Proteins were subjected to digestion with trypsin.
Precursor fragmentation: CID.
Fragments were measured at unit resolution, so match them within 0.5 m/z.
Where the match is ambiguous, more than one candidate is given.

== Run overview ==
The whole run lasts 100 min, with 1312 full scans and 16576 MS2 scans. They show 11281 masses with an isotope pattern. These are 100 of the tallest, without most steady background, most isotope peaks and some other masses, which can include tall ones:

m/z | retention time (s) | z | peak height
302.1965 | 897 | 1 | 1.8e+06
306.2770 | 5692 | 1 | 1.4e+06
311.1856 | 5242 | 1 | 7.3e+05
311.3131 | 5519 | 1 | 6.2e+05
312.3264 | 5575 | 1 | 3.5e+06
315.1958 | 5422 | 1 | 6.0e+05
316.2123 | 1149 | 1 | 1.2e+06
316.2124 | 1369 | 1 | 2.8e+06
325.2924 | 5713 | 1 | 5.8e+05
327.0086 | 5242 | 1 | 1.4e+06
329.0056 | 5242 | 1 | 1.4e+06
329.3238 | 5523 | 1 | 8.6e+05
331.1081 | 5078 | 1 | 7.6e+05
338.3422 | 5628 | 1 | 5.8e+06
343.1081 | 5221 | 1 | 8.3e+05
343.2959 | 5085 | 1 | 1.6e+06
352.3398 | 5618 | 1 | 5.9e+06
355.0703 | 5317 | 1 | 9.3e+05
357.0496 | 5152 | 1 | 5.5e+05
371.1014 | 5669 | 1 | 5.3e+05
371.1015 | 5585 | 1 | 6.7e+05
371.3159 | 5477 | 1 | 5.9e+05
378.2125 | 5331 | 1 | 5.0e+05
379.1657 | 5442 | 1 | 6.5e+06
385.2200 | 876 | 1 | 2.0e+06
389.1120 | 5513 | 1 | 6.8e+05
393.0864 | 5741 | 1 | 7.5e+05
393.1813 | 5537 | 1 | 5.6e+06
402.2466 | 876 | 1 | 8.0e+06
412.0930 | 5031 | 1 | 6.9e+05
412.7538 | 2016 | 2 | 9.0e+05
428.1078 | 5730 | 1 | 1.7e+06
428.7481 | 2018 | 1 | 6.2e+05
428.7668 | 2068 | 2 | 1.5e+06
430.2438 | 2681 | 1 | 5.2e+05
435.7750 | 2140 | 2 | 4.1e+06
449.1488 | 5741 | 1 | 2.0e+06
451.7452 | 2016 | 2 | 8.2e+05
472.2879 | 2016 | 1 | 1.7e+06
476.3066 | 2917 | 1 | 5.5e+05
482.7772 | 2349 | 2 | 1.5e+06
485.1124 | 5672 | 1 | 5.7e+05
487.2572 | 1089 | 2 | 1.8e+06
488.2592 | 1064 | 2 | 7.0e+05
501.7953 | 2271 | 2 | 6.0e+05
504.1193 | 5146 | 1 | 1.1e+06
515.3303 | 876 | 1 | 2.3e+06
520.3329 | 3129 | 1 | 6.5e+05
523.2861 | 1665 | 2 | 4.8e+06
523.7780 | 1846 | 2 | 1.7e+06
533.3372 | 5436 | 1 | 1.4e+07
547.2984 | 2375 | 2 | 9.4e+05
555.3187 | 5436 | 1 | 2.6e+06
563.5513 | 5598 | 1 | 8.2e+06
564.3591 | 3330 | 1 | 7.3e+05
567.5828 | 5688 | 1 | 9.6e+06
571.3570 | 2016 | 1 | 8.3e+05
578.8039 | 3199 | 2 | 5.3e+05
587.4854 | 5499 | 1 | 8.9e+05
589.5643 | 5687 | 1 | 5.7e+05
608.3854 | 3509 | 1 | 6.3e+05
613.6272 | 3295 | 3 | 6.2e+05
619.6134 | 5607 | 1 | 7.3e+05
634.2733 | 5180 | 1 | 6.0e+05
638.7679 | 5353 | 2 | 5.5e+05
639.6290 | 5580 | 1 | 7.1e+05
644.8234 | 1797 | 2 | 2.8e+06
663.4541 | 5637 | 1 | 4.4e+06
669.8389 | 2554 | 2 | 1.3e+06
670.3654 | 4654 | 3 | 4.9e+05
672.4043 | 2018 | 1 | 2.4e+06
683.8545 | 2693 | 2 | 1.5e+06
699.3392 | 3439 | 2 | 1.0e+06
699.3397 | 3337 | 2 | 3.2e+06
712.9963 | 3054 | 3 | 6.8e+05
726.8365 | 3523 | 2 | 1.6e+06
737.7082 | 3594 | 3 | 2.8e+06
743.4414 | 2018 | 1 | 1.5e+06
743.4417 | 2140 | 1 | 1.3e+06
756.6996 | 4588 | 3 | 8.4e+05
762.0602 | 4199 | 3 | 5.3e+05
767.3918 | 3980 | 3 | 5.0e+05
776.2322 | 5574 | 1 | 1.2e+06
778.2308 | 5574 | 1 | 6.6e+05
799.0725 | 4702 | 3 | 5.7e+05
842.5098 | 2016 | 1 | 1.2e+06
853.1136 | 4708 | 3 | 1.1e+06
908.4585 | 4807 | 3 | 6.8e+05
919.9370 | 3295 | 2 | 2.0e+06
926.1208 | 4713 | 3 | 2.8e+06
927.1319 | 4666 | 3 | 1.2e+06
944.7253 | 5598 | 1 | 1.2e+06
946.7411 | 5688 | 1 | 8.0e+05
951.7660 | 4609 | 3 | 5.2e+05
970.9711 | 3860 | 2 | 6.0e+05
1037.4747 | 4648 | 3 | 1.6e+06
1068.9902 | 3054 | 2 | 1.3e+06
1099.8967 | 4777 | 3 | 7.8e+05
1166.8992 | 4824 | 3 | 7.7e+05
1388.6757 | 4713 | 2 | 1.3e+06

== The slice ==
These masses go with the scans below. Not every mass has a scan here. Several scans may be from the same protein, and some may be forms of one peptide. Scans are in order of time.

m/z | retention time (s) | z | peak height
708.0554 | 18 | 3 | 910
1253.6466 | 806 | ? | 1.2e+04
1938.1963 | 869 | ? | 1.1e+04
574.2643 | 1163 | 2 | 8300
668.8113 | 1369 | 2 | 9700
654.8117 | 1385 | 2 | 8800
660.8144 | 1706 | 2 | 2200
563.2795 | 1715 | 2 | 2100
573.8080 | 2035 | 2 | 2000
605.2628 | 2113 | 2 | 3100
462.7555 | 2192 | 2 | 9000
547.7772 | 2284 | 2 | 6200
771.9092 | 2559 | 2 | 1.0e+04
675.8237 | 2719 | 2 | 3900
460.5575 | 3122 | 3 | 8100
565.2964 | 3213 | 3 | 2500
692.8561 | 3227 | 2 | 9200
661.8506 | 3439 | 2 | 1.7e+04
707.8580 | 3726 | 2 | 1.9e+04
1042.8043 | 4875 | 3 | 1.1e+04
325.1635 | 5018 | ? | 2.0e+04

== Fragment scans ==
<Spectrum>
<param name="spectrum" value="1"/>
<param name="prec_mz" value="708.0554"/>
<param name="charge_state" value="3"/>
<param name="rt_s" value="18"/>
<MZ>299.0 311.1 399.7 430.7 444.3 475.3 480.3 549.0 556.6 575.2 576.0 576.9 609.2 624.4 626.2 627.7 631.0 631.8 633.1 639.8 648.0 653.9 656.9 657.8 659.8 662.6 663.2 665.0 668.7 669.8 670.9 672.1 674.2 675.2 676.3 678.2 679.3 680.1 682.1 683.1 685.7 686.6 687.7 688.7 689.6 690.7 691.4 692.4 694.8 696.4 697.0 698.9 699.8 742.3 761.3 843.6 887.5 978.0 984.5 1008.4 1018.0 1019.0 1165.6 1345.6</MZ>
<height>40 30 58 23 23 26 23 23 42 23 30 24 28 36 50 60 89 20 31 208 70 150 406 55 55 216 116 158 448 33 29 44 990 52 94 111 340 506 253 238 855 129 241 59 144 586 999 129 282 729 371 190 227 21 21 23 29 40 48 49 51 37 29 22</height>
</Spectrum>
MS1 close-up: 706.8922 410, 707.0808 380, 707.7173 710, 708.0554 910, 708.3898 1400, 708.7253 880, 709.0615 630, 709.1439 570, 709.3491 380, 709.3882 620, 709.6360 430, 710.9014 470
Marked peaks: none
Match: not identified

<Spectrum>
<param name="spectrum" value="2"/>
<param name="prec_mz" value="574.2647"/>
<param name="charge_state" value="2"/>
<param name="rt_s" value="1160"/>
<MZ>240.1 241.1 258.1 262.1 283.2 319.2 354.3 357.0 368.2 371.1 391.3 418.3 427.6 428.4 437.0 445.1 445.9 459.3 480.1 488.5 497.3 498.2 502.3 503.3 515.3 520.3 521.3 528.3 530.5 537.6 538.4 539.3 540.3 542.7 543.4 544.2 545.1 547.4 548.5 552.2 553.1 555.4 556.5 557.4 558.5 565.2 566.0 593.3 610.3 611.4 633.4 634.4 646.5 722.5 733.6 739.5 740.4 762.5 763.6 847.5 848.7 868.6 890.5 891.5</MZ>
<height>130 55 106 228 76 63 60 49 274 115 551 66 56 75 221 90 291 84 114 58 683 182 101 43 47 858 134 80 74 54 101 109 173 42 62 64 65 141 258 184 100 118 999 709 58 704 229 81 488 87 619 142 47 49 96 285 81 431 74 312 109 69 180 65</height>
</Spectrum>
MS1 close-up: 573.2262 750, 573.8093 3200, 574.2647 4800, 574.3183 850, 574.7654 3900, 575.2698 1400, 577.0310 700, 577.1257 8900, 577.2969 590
Marked peaks:
* 240.1 = b2-H2O
* 258.1 = b2
* 262.1 = y2
* 368.2 = b3-H2O
* 391.3 = y3
* 445.9 = y7^2
* 497.3 = b4-H2O
* 502.3 = y4-H2O
* 515.3 = b4
* 520.3 = y4
* 521.3 = y4 isotope
* 565.2 = parent-H2O^2
* 610.3 = b5-H2O
* 611.4 = b5-H2O isotope
* 633.4 = y5
* 634.4 = y5 isotope
* 739.5 = b6-H2O
* 762.5 = y6
* 763.6 = y6 isotope
* 868.6 = b7-H2O
* 890.5 = y7
* 891.5 = y7 isotope
Match: EQQELEESR (99%)
From: Phosphate:Na+ symporter (SAMN02745229_03229, A0A1M6BVN1, Butyrivibrio fibrisolvens)

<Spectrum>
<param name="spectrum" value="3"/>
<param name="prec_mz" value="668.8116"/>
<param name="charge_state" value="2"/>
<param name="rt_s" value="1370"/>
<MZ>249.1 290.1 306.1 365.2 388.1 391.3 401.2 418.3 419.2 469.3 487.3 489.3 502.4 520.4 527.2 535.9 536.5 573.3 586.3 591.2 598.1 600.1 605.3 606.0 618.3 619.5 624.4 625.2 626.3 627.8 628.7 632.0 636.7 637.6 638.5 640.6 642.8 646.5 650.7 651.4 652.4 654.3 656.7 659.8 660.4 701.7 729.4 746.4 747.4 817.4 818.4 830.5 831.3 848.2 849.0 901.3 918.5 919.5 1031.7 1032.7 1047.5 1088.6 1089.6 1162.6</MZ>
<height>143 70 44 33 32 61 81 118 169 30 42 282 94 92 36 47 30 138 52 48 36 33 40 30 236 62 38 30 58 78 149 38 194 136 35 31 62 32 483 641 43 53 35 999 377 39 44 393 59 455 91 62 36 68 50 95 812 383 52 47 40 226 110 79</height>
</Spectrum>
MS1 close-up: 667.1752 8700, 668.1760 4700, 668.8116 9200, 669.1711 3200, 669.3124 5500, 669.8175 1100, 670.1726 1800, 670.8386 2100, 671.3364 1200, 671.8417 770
Marked peaks:
* 249.1 = b2
* 290.1 = y2
* 306.1 = b3
* 391.3 = a4
* 401.2 = y3-NH3 or b4-H2O
* 418.3 = y3
* 419.2 = b4
* 489.3 = y4
* 502.4 = b5-H2O
* 520.4 = b5
* 573.3 = b6-H2O
* 591.2 = b6
* 618.3 = y5
* 659.8 = parent-H2O^2
* 729.4 = y6-NH3
* 746.4 = y6
* 747.4 = y6 isotope
* 817.4 = y7
* 818.4 = y7 isotope
* 830.5 = b8-H2O
* 918.5 = y8
* 1047.5 = b10
* 1088.6 = y10
* 1089.6 = y10 isotope
* 1162.6 = b11
Match: M[Oxidation]TGLTAQEAQDR (99%)
From: Cation-transporting ATPase E (SAMN02745229_01682, A0A1M5YTS2, Butyrivibrio fibrisolvens)

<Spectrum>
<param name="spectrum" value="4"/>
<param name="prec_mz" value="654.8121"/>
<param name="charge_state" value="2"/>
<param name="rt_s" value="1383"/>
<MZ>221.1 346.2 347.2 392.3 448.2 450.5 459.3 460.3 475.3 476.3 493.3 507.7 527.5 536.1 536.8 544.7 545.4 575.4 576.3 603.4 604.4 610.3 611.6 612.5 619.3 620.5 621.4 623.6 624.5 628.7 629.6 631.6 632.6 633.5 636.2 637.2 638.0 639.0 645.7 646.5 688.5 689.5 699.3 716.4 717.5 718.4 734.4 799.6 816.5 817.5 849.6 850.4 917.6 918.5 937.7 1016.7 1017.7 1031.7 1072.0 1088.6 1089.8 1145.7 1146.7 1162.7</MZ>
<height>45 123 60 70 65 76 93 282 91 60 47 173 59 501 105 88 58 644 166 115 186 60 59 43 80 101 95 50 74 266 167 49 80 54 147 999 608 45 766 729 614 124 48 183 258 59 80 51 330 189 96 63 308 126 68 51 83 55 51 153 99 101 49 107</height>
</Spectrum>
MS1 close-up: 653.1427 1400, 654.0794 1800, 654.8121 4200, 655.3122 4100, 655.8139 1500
Marked peaks:
* 221.1 = b2
* 346.2 = y3
* 392.3 = b4
* 459.3 = y8^2
* 460.3 = y4
* 475.3 = b5-H2O
* 493.3 = b5
* 575.4 = y5
* 576.3 = y5 isotope
* 603.4 = b6-H2O
* 621.4 = b6
* 645.7 = parent-H2O^2
* 688.5 = y6
* 689.5 = y6 isotope
* 716.4 = b7-H2O
* 717.5 = b7-NH3
* 718.4 = b7-NH3 isotope
* 734.4 = b7
* 799.6 = y7-NH3
* 816.5 = y7
* 817.5 = y7 isotope
* 917.6 = y8
* 918.5 = y8 isotope
* 1031.7 = y9
* 1088.6 = y10
* 1089.8 = y10 isotope
* 1162.7 = b11
Match: GYGNTQIDNAQK (99%)
From: Cation-transporting ATPase E (SAMN02745229_01682, A0A1M5YTS2, Butyrivibrio fibrisolvens)

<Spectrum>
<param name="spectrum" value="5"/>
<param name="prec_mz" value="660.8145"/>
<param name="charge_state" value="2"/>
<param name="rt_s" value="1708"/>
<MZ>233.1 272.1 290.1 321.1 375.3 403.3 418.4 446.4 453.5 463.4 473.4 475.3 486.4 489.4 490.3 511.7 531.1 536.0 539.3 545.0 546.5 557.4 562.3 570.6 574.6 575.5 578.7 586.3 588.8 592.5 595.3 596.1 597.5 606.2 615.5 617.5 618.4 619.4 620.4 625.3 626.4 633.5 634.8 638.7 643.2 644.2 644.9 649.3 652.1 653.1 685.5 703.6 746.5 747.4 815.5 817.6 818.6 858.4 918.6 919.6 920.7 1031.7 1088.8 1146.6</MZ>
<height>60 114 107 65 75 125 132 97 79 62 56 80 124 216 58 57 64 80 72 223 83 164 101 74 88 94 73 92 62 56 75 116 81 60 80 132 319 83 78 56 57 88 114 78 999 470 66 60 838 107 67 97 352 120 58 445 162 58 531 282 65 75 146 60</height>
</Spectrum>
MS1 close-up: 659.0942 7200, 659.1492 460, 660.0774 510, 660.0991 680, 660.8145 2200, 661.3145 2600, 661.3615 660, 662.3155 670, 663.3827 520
Against scan 3, the neutral mass is about 15.99 Da lighter. The peaks in common include scan 3's y3, y4, y5, y6, y7, y8 and y10. Moved by the same mass: that scan's b2 to 233.1, b4 to 403.3, b6 to 575.5, b11 to 1146.6.
Marked peaks:
* 233.1 = b2
* 272.1 = b3-H2O or y2-H2O
* 290.1 = b3 or y2
* 375.3 = a4
* 403.3 = b4
* 418.4 = y3
* 486.4 = b5-H2O
* 489.4 = y4
* 490.3 = y4 isotope
* 545.0 = y10^2
* 557.4 = b6-H2O
* 575.5 = b6
* 618.4 = y5
* 619.4 = y5 isotope
* 652.1 = parent-H2O^2
* 685.5 = b7-H2O
* 703.6 = b7
* 746.5 = y6
* 747.4 = y6 isotope
* 815.5 = b8-NH3
* 817.6 = y7
* 818.6 = y7 isotope
* 918.6 = y8
* 919.6 = y8 isotope
* 1088.8 = y10
* 1146.6 = b11
Match: MTGLTAQEAQDR (99%)
From: Cation-transporting ATPase E (SAMN02745229_01682, A0A1M5YTS2, Butyrivibrio fibrisolvens)

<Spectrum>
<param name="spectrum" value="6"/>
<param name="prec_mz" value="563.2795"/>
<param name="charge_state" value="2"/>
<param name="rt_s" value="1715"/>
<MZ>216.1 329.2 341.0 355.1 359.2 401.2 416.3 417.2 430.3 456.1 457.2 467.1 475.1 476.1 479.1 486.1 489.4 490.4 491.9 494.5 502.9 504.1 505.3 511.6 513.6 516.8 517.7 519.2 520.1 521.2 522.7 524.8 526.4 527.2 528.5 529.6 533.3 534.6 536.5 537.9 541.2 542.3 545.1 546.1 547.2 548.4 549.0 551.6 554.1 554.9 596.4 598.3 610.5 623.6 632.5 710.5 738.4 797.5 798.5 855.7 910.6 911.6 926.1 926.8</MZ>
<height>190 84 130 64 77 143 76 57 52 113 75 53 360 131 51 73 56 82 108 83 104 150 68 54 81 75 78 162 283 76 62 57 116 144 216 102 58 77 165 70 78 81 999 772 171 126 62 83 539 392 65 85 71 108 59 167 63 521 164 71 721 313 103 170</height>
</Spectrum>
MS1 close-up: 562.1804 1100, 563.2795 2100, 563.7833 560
Marked peaks:
* 216.1 = b2
* 329.2 = b3
* 416.3 = b4
* 456.1 = y8^2
* 494.5 = y4
* 520.1 = y9^2
* 554.1 = parent-H2O^2
* 623.6 = y5
* 632.5 = b6
* 710.5 = y6
* 797.5 = y7
* 798.5 = y7 isotope
* 910.6 = y8
* 911.6 = y8 isotope
Match: SQLSSEGYVR (99%)
From: asparagine synthase (glutamine-hydrolyzing) (SAMN02745229_01329, A0A1M5XV30, Butyrivibrio fibrisolvens)

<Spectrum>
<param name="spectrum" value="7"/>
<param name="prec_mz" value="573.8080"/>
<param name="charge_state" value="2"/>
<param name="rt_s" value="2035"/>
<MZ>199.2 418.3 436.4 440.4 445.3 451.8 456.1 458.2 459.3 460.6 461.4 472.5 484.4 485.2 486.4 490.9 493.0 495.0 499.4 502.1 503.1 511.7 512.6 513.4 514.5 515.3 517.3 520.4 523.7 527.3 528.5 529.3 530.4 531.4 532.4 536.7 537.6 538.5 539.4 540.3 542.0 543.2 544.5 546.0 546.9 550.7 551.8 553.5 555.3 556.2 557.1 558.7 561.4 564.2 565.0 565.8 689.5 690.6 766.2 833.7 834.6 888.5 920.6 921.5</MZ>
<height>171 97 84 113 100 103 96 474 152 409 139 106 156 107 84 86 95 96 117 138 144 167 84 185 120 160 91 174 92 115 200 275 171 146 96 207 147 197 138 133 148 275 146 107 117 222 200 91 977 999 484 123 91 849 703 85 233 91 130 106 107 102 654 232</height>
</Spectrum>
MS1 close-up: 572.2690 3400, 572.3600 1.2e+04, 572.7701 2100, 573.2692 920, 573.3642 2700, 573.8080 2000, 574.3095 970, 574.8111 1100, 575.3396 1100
Marked peaks:
* 199.2 = a2
* 458.2 = y4
* 459.3 = y4 isotope
* 460.6 = y8^2
* 689.5 = b6
* 690.6 = b6 isotope
* 920.6 = y8
* 921.5 = y8 isotope
Match: IISM[Oxidation]EVPVDK (99%)
From: Polyribonucleotide nucleotidyltransferase (pnp, A0A1M6CEG3, Butyrivibrio fibrisolvens)

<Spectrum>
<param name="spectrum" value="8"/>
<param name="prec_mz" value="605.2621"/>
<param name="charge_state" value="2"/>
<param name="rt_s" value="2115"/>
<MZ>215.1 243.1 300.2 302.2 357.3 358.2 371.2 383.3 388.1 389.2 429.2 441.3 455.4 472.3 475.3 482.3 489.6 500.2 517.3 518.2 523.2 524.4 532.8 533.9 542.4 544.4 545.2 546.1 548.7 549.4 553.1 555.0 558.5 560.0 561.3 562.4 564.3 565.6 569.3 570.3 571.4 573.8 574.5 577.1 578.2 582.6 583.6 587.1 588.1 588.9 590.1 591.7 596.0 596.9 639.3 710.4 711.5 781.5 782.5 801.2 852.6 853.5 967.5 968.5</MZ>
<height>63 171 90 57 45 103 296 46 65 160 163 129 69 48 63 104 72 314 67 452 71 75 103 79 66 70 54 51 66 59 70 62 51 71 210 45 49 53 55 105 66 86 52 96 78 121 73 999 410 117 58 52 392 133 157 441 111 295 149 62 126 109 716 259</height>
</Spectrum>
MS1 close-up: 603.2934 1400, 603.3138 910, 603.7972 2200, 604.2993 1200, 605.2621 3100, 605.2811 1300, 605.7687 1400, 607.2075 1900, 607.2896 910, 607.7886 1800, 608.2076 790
Marked peaks:
* 215.1 = a2
* 243.1 = b2
* 358.2 = b3
* 429.2 = b4
* 472.3 = a5
* 482.3 = b5-H2O
* 500.2 = b5
* 524.4 = y4
* 596.0 = parent-H2O^2
* 639.3 = y5
* 710.4 = y6
* 711.5 = y6 isotope
* 781.5 = y7
* 782.5 = y7 isotope
* 852.6 = y8
* 967.5 = y9
* 968.5 = y9 isotope
Match: IEDAAADDFDK (90%)
From: Phosphate:Na+ symporter (SAMN02745229_03229, A0A1M6BVN1, Butyrivibrio fibrisolvens)

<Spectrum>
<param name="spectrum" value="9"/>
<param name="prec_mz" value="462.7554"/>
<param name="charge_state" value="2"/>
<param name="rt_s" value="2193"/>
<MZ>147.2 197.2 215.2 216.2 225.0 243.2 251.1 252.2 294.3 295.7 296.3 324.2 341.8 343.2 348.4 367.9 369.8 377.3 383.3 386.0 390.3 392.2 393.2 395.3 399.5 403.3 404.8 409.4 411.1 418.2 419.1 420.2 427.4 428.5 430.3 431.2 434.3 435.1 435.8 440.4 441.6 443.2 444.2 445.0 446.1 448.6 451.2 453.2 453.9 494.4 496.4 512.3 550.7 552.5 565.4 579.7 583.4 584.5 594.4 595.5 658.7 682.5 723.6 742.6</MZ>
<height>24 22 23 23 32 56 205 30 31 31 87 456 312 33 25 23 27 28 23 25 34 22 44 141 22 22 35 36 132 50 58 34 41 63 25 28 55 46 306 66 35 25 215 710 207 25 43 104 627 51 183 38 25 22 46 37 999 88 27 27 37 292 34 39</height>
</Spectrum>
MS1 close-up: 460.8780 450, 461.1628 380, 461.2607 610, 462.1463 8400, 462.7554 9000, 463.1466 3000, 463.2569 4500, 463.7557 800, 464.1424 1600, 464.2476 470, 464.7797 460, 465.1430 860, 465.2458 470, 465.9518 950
Marked peaks:
* 147.2 = y1
* 215.2 = a2
* 243.2 = b2
* 294.3 = y2
* 324.2 = b3-H2O
* 341.8 = y6^2
* 377.3 = y3-H2O
* 395.3 = y3
* 453.9 = parent-H2O^2
* 496.4 = y4
* 512.3 = b5-H2O
* 565.4 = y5-H2O
* 583.4 = y5
* 584.5 = y5 isotope
* 682.5 = y6
Match: EIVSTTFK (99%)
From: Phosphate:Na+ symporter (SAMN02745229_03229, A0A1M6BVN1, Butyrivibrio fibrisolvens)

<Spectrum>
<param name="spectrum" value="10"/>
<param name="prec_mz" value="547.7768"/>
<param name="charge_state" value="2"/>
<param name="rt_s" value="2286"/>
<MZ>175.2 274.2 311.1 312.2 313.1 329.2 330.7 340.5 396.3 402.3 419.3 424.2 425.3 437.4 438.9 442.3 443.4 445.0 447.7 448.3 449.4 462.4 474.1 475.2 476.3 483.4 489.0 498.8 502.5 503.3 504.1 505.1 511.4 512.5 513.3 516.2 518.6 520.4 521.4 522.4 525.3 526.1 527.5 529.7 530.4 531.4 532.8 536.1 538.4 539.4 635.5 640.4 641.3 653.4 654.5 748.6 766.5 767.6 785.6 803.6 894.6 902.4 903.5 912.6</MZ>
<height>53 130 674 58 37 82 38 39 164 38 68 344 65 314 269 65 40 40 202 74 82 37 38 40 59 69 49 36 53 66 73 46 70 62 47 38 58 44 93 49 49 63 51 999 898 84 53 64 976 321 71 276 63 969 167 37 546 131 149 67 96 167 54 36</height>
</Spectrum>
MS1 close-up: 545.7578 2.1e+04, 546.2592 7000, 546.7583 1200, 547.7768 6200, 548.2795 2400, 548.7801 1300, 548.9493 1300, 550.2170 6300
Marked peaks:
* 175.2 = y1
* 274.2 = y2
* 329.2 = b3
* 419.3 = y3-H2O
* 424.2 = b4-H2O
* 437.4 = y3
* 438.9 = y7-H2O^2
* 442.3 = b4
* 447.7 = y7^2
* 520.4 = y4-H2O
* 521.4 = y4-NH3
* 538.4 = y4
* 635.5 = y5-H2O
* 640.4 = b6-H2O
* 653.4 = y5
* 654.5 = y5 isotope
* 766.5 = y6
* 767.6 = y6 isotope
* 803.6 = b7-H2O
* 894.6 = y7
Match: EAQLDTYVR (99%)
From: ABC-type multidrug transport system, ATPase and permease component (SAMN02745229_01360, A0A1M5XVU9, Butyrivibrio fibrisolvens)

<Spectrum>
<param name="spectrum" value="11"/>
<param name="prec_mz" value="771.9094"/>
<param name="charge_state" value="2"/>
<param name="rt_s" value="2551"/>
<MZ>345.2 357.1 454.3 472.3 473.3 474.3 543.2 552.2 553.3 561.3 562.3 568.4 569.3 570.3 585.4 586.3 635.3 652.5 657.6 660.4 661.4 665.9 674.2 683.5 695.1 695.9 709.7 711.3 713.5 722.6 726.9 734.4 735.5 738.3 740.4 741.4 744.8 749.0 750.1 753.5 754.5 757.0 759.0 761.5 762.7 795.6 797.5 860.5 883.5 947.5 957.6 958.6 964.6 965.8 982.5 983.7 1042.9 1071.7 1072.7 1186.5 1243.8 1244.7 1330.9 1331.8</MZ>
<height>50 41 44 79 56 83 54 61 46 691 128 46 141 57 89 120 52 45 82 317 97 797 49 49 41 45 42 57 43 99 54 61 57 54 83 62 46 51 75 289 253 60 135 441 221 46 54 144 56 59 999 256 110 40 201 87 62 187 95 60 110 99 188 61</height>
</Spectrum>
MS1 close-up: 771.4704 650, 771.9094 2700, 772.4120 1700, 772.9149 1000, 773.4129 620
Marked peaks:
* 345.2 = y3
* 454.3 = b5-H2O
* 472.3 = b5
* 474.3 = y4
* 561.3 = y5
* 562.3 = y5 isotope
* 568.4 = b6-H2O
* 569.3 = b6-NH3
* 570.3 = b6-NH3 isotope
* 586.3 = b6
* 660.4 = y6
* 661.4 = y6 isotope
* 665.9 = y13^2
* 683.5 = b7
* 722.6 = y14^2
* 761.5 = y7
* 762.7 = y7 isotope
* 860.5 = y8
* 883.5 = b9
* 957.6 = y9
* 958.6 = y9 isotope
* 964.6 = b10-H2O
* 965.8 = b10-H2O isotope
* 982.5 = b10
* 1071.7 = y10
* 1072.7 = y10 isotope
* 1243.8 = y12
* 1244.7 = y12 isotope
* 1330.9 = y13
* 1331.8 = y13 isotope
Match: VISGDNPVTVSEVAR (99%)
From: Cation-transporting ATPase E (SAMN02745229_01682, A0A1M5YTS2, Butyrivibrio fibrisolvens)

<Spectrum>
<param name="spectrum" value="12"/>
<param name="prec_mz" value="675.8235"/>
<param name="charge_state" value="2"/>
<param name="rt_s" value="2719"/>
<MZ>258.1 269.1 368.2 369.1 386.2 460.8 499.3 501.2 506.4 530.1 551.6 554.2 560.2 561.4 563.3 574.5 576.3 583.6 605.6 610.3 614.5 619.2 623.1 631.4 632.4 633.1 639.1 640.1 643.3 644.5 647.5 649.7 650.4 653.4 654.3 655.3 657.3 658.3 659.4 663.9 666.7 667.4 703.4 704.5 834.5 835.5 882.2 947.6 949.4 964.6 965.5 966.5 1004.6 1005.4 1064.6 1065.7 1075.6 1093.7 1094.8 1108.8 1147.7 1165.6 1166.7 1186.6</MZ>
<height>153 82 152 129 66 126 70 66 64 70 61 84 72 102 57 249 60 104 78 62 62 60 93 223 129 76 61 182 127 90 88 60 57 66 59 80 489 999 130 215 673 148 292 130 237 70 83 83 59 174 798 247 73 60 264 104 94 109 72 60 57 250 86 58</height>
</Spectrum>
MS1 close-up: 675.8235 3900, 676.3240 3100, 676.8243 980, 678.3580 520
Marked peaks:
* 368.2 = b4-H2O
* 386.2 = b4
* 499.3 = b5-H2O
* 574.5 = y5
* 583.6 = y10^2
* 666.7 = parent-H2O^2
* 703.4 = y6
* 704.5 = y6 isotope
* 834.5 = y7
* 835.5 = y7 isotope
* 947.6 = y8-H2O
* 965.5 = y8
* 966.5 = y8 isotope
* 1004.6 = b9
* 1005.4 = b9 isotope
* 1064.6 = y9
* 1065.7 = y9 isotope
* 1075.6 = b10
* 1147.7 = y10-H2O
* 1165.6 = y10
* 1166.7 = y10 isotope
* 1186.6 = b11-H2O
Match: NATVMMENLAEK (99%)
From: Phosphate:Na+ symporter (SAMN02745229_03229, A0A1M6BVN1, Butyrivibrio fibrisolvens)

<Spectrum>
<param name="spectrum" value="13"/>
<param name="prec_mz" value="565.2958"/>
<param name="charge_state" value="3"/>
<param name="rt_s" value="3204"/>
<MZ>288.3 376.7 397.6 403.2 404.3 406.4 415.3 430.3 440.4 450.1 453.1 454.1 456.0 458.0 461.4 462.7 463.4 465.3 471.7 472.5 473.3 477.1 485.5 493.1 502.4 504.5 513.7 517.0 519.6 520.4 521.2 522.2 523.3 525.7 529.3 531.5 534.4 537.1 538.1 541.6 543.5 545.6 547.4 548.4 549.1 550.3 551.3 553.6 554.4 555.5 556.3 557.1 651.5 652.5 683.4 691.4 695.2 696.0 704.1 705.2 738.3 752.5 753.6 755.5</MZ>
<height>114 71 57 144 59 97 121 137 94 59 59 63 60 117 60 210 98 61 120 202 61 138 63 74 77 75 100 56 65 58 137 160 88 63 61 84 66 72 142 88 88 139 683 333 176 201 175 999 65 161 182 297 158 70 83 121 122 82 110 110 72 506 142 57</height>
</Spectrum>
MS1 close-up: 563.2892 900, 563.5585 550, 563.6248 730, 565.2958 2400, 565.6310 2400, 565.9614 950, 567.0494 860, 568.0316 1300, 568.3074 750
Marked peaks:
* 288.3 = y2
* 403.2 = y3
* 415.3 = b8^2
* 550.3 = y4
* 651.5 = y5
* 652.5 = y5 isotope
* 704.1 = b13^2
* 752.5 = y6
* 753.6 = y6 isotope
Match: QDKVGAETITTFDLR (99%)
From: S-ribosylhomocysteine lyase (luxS, A0A1M5ZPD1, Butyrivibrio fibrisolvens)

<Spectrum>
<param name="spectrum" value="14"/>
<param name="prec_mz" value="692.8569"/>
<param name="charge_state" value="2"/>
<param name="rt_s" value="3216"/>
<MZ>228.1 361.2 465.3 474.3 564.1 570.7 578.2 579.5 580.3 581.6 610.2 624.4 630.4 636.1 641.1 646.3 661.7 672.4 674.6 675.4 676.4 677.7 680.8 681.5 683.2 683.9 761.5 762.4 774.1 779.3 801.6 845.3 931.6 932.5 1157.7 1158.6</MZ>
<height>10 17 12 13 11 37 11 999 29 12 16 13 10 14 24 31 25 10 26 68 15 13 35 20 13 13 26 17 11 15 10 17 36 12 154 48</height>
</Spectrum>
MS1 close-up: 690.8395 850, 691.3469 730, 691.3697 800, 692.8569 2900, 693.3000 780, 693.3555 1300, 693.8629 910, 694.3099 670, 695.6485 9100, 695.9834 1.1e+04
Marked peaks:
* 474.3 = y4
* 579.5 = y11^2
* 624.4 = b6
* 646.3 = y6
* 761.5 = y7
* 931.6 = y9
* 932.5 = y9 isotope
* 1157.7 = y11
* 1158.6 = y11 isotope
Match: NLPEGLDTAIGER (99%)
From: ABC-type multidrug transport system, ATPase and permease component (SAMN02745229_01360, A0A1M5XVU9, Butyrivibrio fibrisolvens)

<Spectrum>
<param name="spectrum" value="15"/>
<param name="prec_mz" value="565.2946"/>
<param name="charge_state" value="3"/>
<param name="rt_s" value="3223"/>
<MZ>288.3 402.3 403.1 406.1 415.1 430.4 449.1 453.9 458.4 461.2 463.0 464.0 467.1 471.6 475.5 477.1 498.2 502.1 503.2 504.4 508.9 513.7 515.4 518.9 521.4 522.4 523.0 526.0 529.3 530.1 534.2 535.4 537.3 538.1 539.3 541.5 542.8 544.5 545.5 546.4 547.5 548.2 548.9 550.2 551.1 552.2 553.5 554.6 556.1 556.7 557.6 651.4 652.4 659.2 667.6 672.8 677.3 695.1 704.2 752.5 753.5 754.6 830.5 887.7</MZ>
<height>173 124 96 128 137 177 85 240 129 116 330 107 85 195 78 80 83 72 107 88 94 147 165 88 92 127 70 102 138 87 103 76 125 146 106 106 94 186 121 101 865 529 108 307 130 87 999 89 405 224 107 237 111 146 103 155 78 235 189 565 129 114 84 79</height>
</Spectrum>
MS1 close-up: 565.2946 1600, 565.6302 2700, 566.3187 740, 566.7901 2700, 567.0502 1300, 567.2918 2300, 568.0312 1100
Same precursor as scan 13 and at about the same time. Recurring here: that scan's b13^2, y2, y4, y5 and y6.
Marked peaks:
* 288.3 = y2
* 463.0 = b9-H2O^2
* 522.4 = b10^2
* 550.2 = y4
* 551.1 = y4 isotope
* 651.4 = y5
* 652.4 = y5 isotope
* 704.2 = b13^2
* 752.5 = y6
* 753.5 = y6 isotope
Match: QDKVGAETITTFDLR (98%)
From: S-ribosylhomocysteine lyase (luxS, A0A1M5ZPD1, Butyrivibrio fibrisolvens)

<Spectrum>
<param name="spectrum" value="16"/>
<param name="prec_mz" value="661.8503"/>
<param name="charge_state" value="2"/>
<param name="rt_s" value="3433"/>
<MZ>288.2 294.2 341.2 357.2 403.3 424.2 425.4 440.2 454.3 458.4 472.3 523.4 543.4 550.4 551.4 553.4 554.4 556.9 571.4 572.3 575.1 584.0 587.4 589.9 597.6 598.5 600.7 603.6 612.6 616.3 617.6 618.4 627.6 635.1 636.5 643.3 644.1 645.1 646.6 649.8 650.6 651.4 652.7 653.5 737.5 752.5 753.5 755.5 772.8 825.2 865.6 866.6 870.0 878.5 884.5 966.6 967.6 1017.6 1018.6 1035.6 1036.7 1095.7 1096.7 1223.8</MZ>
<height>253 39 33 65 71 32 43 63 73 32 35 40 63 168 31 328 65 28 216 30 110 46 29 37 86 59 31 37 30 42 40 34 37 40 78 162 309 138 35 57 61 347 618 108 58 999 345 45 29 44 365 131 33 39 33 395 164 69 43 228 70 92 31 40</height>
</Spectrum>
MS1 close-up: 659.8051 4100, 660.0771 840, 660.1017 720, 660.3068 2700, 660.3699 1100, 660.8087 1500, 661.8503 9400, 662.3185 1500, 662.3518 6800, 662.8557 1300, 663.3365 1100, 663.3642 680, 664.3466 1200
Against scan 15, this peptide measures about 371.18 Da lighter. Recurring here: scan 15's y2, y4, y5 and y6.
Marked peaks:
* 288.2 = y2
* 357.2 = b4
* 403.3 = y3
* 440.2 = b5-H2O
* 458.4 = b5
* 543.4 = a6
* 550.4 = y4
* 551.4 = y4 isotope
* 553.4 = b6-H2O
* 554.4 = b6-H2O isotope
* 571.4 = b6
* 572.3 = b6 isotope
* 575.1 = y10-H2O^2
* 584.0 = y10^2
* 651.4 = y5
* 652.7 = parent-H2O^2
* 752.5 = y6
* 753.5 = y6 isotope
* 755.5 = b8-H2O
* 865.6 = y7
* 866.6 = y7 isotope
* 966.6 = y8
* 967.6 = y8 isotope
* 1017.6 = b10-H2O
* 1018.6 = b10-H2O isotope
* 1035.6 = b10
* 1036.7 = b10 isotope
* 1095.7 = y9
* 1096.7 = y9 isotope
* 1223.8 = y11
Match: VGAETITTFDLR (99%)
From: S-ribosylhomocysteine lyase (luxS, A0A1M5ZPD1, Butyrivibrio fibrisolvens)

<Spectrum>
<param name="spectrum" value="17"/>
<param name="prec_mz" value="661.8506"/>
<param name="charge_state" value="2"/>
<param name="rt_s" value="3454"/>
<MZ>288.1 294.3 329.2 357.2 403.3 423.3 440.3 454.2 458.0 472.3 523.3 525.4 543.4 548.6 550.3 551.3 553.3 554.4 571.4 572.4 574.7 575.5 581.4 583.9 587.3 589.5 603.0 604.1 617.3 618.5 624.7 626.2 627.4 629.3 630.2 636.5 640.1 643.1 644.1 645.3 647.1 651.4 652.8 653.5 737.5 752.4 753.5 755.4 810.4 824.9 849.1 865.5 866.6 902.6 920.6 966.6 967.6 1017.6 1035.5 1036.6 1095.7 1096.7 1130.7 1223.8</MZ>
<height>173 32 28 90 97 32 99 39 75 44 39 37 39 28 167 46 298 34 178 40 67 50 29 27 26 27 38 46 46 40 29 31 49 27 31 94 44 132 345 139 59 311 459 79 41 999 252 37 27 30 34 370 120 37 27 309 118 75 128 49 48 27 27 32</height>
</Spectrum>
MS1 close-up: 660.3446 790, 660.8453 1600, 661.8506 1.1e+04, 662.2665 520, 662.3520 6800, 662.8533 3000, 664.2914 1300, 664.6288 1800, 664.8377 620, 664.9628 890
The same precursor as scan 16 and at about the same time. Shared peaks include that scan's y4, y5, y6, y7, y8, y9, y10^2 and y11.
Marked peaks:
* 288.1 = y2
* 329.2 = a4
* 357.2 = b4
* 403.3 = y3
* 440.3 = b5-H2O
* 550.3 = y4
* 551.3 = y4 isotope
* 553.3 = b6-H2O
* 554.4 = b6-H2O isotope
* 571.4 = b6
* 572.4 = b6 isotope
* 583.9 = y10^2
* 651.4 = y5
* 652.8 = parent-H2O^2
* 752.4 = y6
* 753.5 = y6 isotope
* 755.4 = b8-H2O
* 865.5 = y7
* 866.6 = y7 isotope
* 902.6 = b9-H2O
* 920.6 = b9
* 966.6 = y8
* 967.6 = y8 isotope
* 1017.6 = b10-H2O
* 1035.5 = b10
* 1036.6 = b10 isotope
* 1095.7 = y9
* 1096.7 = y9 isotope
* 1223.8 = y11
Match: VGAETITTFDLR (99%)
From: S-ribosylhomocysteine lyase (luxS, A0A1M5ZPD1, Butyrivibrio fibrisolvens)

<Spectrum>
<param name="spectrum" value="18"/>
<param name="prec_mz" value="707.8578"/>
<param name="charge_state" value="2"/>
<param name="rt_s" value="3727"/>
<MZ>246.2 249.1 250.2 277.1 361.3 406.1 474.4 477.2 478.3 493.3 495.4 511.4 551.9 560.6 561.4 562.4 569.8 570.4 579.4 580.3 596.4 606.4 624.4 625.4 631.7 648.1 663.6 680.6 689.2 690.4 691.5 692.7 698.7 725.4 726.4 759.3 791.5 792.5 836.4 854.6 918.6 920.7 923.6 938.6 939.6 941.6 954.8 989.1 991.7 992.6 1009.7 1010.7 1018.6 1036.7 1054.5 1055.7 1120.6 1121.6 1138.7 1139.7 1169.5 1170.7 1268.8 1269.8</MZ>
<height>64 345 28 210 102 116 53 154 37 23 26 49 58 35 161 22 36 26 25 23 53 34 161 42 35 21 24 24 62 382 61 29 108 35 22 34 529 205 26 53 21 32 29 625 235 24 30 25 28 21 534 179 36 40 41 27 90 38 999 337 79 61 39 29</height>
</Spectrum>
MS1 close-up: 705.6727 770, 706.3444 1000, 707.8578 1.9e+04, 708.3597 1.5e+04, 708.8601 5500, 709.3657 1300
Marked peaks:
* 246.2 = y2
* 249.1 = a2
* 277.1 = b2
* 361.3 = y3
* 406.1 = b3
* 474.4 = y4
* 477.2 = b4
* 478.3 = b4 isotope
* 561.4 = y5
* 562.4 = y5 isotope
* 596.4 = a5
* 606.4 = b5-H2O
* 624.4 = b5
* 625.4 = b5 isotope
* 690.4 = y6
* 691.5 = y6 isotope
* 698.7 = parent-H2O^2
* 725.4 = b6
* 791.5 = y7
* 792.5 = y7 isotope
* 836.4 = b7-H2O
* 854.6 = b7
* 923.6 = b8-H2O
* 938.6 = y8
* 939.6 = y8 isotope
* 941.6 = b8
* 991.7 = y9-H2O
* 1009.7 = y9
* 1010.7 = y9 isotope
* 1036.7 = b9-H2O
* 1054.5 = b9
* 1055.7 = b9 isotope
* 1120.6 = y10-H2O
* 1138.7 = y10
* 1139.7 = y10 isotope
* 1169.5 = b10
* 1170.7 = b10 isotope
* 1268.8 = b11
* 1269.8 = b11 isotope
Match: YIEAFTESLDVK (99%)
From: Acyl carrier protein (SAMN02745229_01830, A0A1M5YZ50, Butyrivibrio fibrisolvens)

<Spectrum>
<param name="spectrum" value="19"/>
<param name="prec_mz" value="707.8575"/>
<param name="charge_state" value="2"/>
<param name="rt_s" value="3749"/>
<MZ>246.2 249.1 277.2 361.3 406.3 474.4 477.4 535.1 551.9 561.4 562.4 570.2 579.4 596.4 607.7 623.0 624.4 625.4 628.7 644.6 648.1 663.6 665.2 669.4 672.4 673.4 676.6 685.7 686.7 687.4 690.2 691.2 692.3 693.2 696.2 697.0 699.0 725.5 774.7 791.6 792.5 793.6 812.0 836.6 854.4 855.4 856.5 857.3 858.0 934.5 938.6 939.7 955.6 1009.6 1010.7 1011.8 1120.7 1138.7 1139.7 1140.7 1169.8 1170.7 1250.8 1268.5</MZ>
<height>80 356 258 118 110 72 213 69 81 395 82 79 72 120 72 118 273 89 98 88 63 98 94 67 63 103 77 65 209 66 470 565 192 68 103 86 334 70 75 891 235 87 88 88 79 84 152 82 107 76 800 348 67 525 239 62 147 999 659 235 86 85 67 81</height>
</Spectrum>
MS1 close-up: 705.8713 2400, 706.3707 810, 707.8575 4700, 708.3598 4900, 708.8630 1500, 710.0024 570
The same precursor as scan 18 and at about the same time. Recurring here: scan 18's y2, y3, y4, y5, y7, y8, y9 and y10.
Marked peaks:
* 246.2 = y2
* 249.1 = a2
* 277.2 = b2
* 361.3 = y3
* 406.3 = b3
* 474.4 = y4
* 477.4 = b4
* 561.4 = y5
* 562.4 = y5 isotope
* 596.4 = a5
* 624.4 = b5
* 625.4 = b5 isotope
* 672.4 = y6-H2O
* 673.4 = y6-NH3
* 699.0 = parent-H2O^2
* 725.5 = b6
* 791.6 = y7
* 792.5 = y7 isotope
* 854.4 = b7
* 938.6 = y8
* 939.7 = y8 isotope
* 1009.6 = y9
* 1010.7 = y9 isotope
* 1120.7 = y10-H2O
* 1138.7 = y10
* 1139.7 = y10 isotope
* 1250.8 = b11-H2O
Match: YIEAFTESLDVK (99%)
From: Acyl carrier protein (SAMN02745229_01830, A0A1M5YZ50, Butyrivibrio fibrisolvens)

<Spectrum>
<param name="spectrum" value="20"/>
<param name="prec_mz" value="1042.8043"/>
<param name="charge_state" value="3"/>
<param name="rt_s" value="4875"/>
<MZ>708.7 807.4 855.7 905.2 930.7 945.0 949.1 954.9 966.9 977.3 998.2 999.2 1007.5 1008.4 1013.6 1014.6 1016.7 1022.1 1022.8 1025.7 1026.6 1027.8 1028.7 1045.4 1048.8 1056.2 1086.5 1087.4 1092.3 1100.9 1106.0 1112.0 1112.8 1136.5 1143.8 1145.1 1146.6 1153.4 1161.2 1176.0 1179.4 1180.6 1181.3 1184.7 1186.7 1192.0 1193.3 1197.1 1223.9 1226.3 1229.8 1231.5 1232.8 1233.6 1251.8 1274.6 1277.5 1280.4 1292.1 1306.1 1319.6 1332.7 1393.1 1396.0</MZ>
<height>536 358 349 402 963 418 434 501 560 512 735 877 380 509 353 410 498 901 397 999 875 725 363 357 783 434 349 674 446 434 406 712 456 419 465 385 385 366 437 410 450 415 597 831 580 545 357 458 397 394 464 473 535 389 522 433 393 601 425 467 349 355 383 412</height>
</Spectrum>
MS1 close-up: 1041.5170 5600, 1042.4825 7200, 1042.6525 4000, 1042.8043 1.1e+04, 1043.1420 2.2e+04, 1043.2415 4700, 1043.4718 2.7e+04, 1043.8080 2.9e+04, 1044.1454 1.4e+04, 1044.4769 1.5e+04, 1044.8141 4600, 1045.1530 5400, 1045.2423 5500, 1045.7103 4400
Marked peaks: none
Match: unknown

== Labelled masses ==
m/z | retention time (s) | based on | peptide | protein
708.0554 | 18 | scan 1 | unassigned | -
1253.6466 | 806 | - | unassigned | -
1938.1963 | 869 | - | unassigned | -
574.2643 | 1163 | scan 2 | EQQELEESR | Phosphate:Na+ symporter (A0A1M6BVN1)
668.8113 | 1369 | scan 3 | M[Oxidation]TGLTAQEAQDR | Cation-transporting ATPase E (A0A1M5YTS2)
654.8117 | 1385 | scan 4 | GYGNTQIDNAQK | Cation-transporting ATPase E (A0A1M5YTS2)
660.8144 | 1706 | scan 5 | MTGLTAQEAQDR | Cation-transporting ATPase E (A0A1M5YTS2)
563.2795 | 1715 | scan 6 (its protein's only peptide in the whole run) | SQLSSEGYVR | asparagine synthase (glutamine-hydrolyzing) (A0A1M5XV30) (rests on one peptide)
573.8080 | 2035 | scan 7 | IISM[Oxidation]EVPVDK | pnp
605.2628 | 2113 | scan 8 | IEDAAADDFDK | Phosphate:Na+ symporter (A0A1M6BVN1)
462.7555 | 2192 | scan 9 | EIVSTTFK | Phosphate:Na+ symporter (A0A1M6BVN1)
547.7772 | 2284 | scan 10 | EAQLDTYVR | ABC-type multidrug transport system, ATPase and permease component (A0A1M5XVU9)
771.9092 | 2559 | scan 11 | VISGDNPVTVSEVAR | Cation-transporting ATPase E (A0A1M5YTS2)
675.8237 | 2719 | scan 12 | NATVMMENLAEK | Phosphate:Na+ symporter (A0A1M6BVN1)
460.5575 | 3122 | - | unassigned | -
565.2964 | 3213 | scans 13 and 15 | QDKVGAETITTFDLR | luxS
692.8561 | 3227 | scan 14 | NLPEGLDTAIGER | ABC-type multidrug transport system, ATPase and permease component (A0A1M5XVU9)
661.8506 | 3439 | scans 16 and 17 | VGAETITTFDLR | luxS
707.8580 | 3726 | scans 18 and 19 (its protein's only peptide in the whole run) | YIEAFTESLDVK | Acyl carrier protein (A0A1M5YZ50) (rests on one peptide)
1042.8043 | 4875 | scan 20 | unassigned | -
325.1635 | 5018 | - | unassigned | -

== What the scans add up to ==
- Scans 2, 8, 9 and 12: 4 peptides of Phosphate:Na+ symporter (SAMN02745229_03229, A0A1M6BVN1, Butyrivibrio fibrisolvens). These scans cover residues 332-340, 362-373, 478-485 and 634-644 of its 669 residues.
- Scans 3, 4, 5 and 11: 3 peptides of Cation-transporting ATPase E (SAMN02745229_01682, A0A1M5YTS2, Butyrivibrio fibrisolvens). These scans cover residues 1-12, 16-27 and 464-478 of its 783 residues.
- Scans 10 and 14: 2 peptides of ABC-type multidrug transport system, ATPase and permease component (SAMN02745229_01360, A0A1M5XVU9, Butyrivibrio fibrisolvens). These scans cover residues 479-500 of its 583 residues.
- Scans 13, 15, 16 and 17: 2 peptides of S-ribosylhomocysteine lyase (luxS, A0A1M5ZPD1, Butyrivibrio fibrisolvens). These scans cover residues 23-37 of its 159 residues.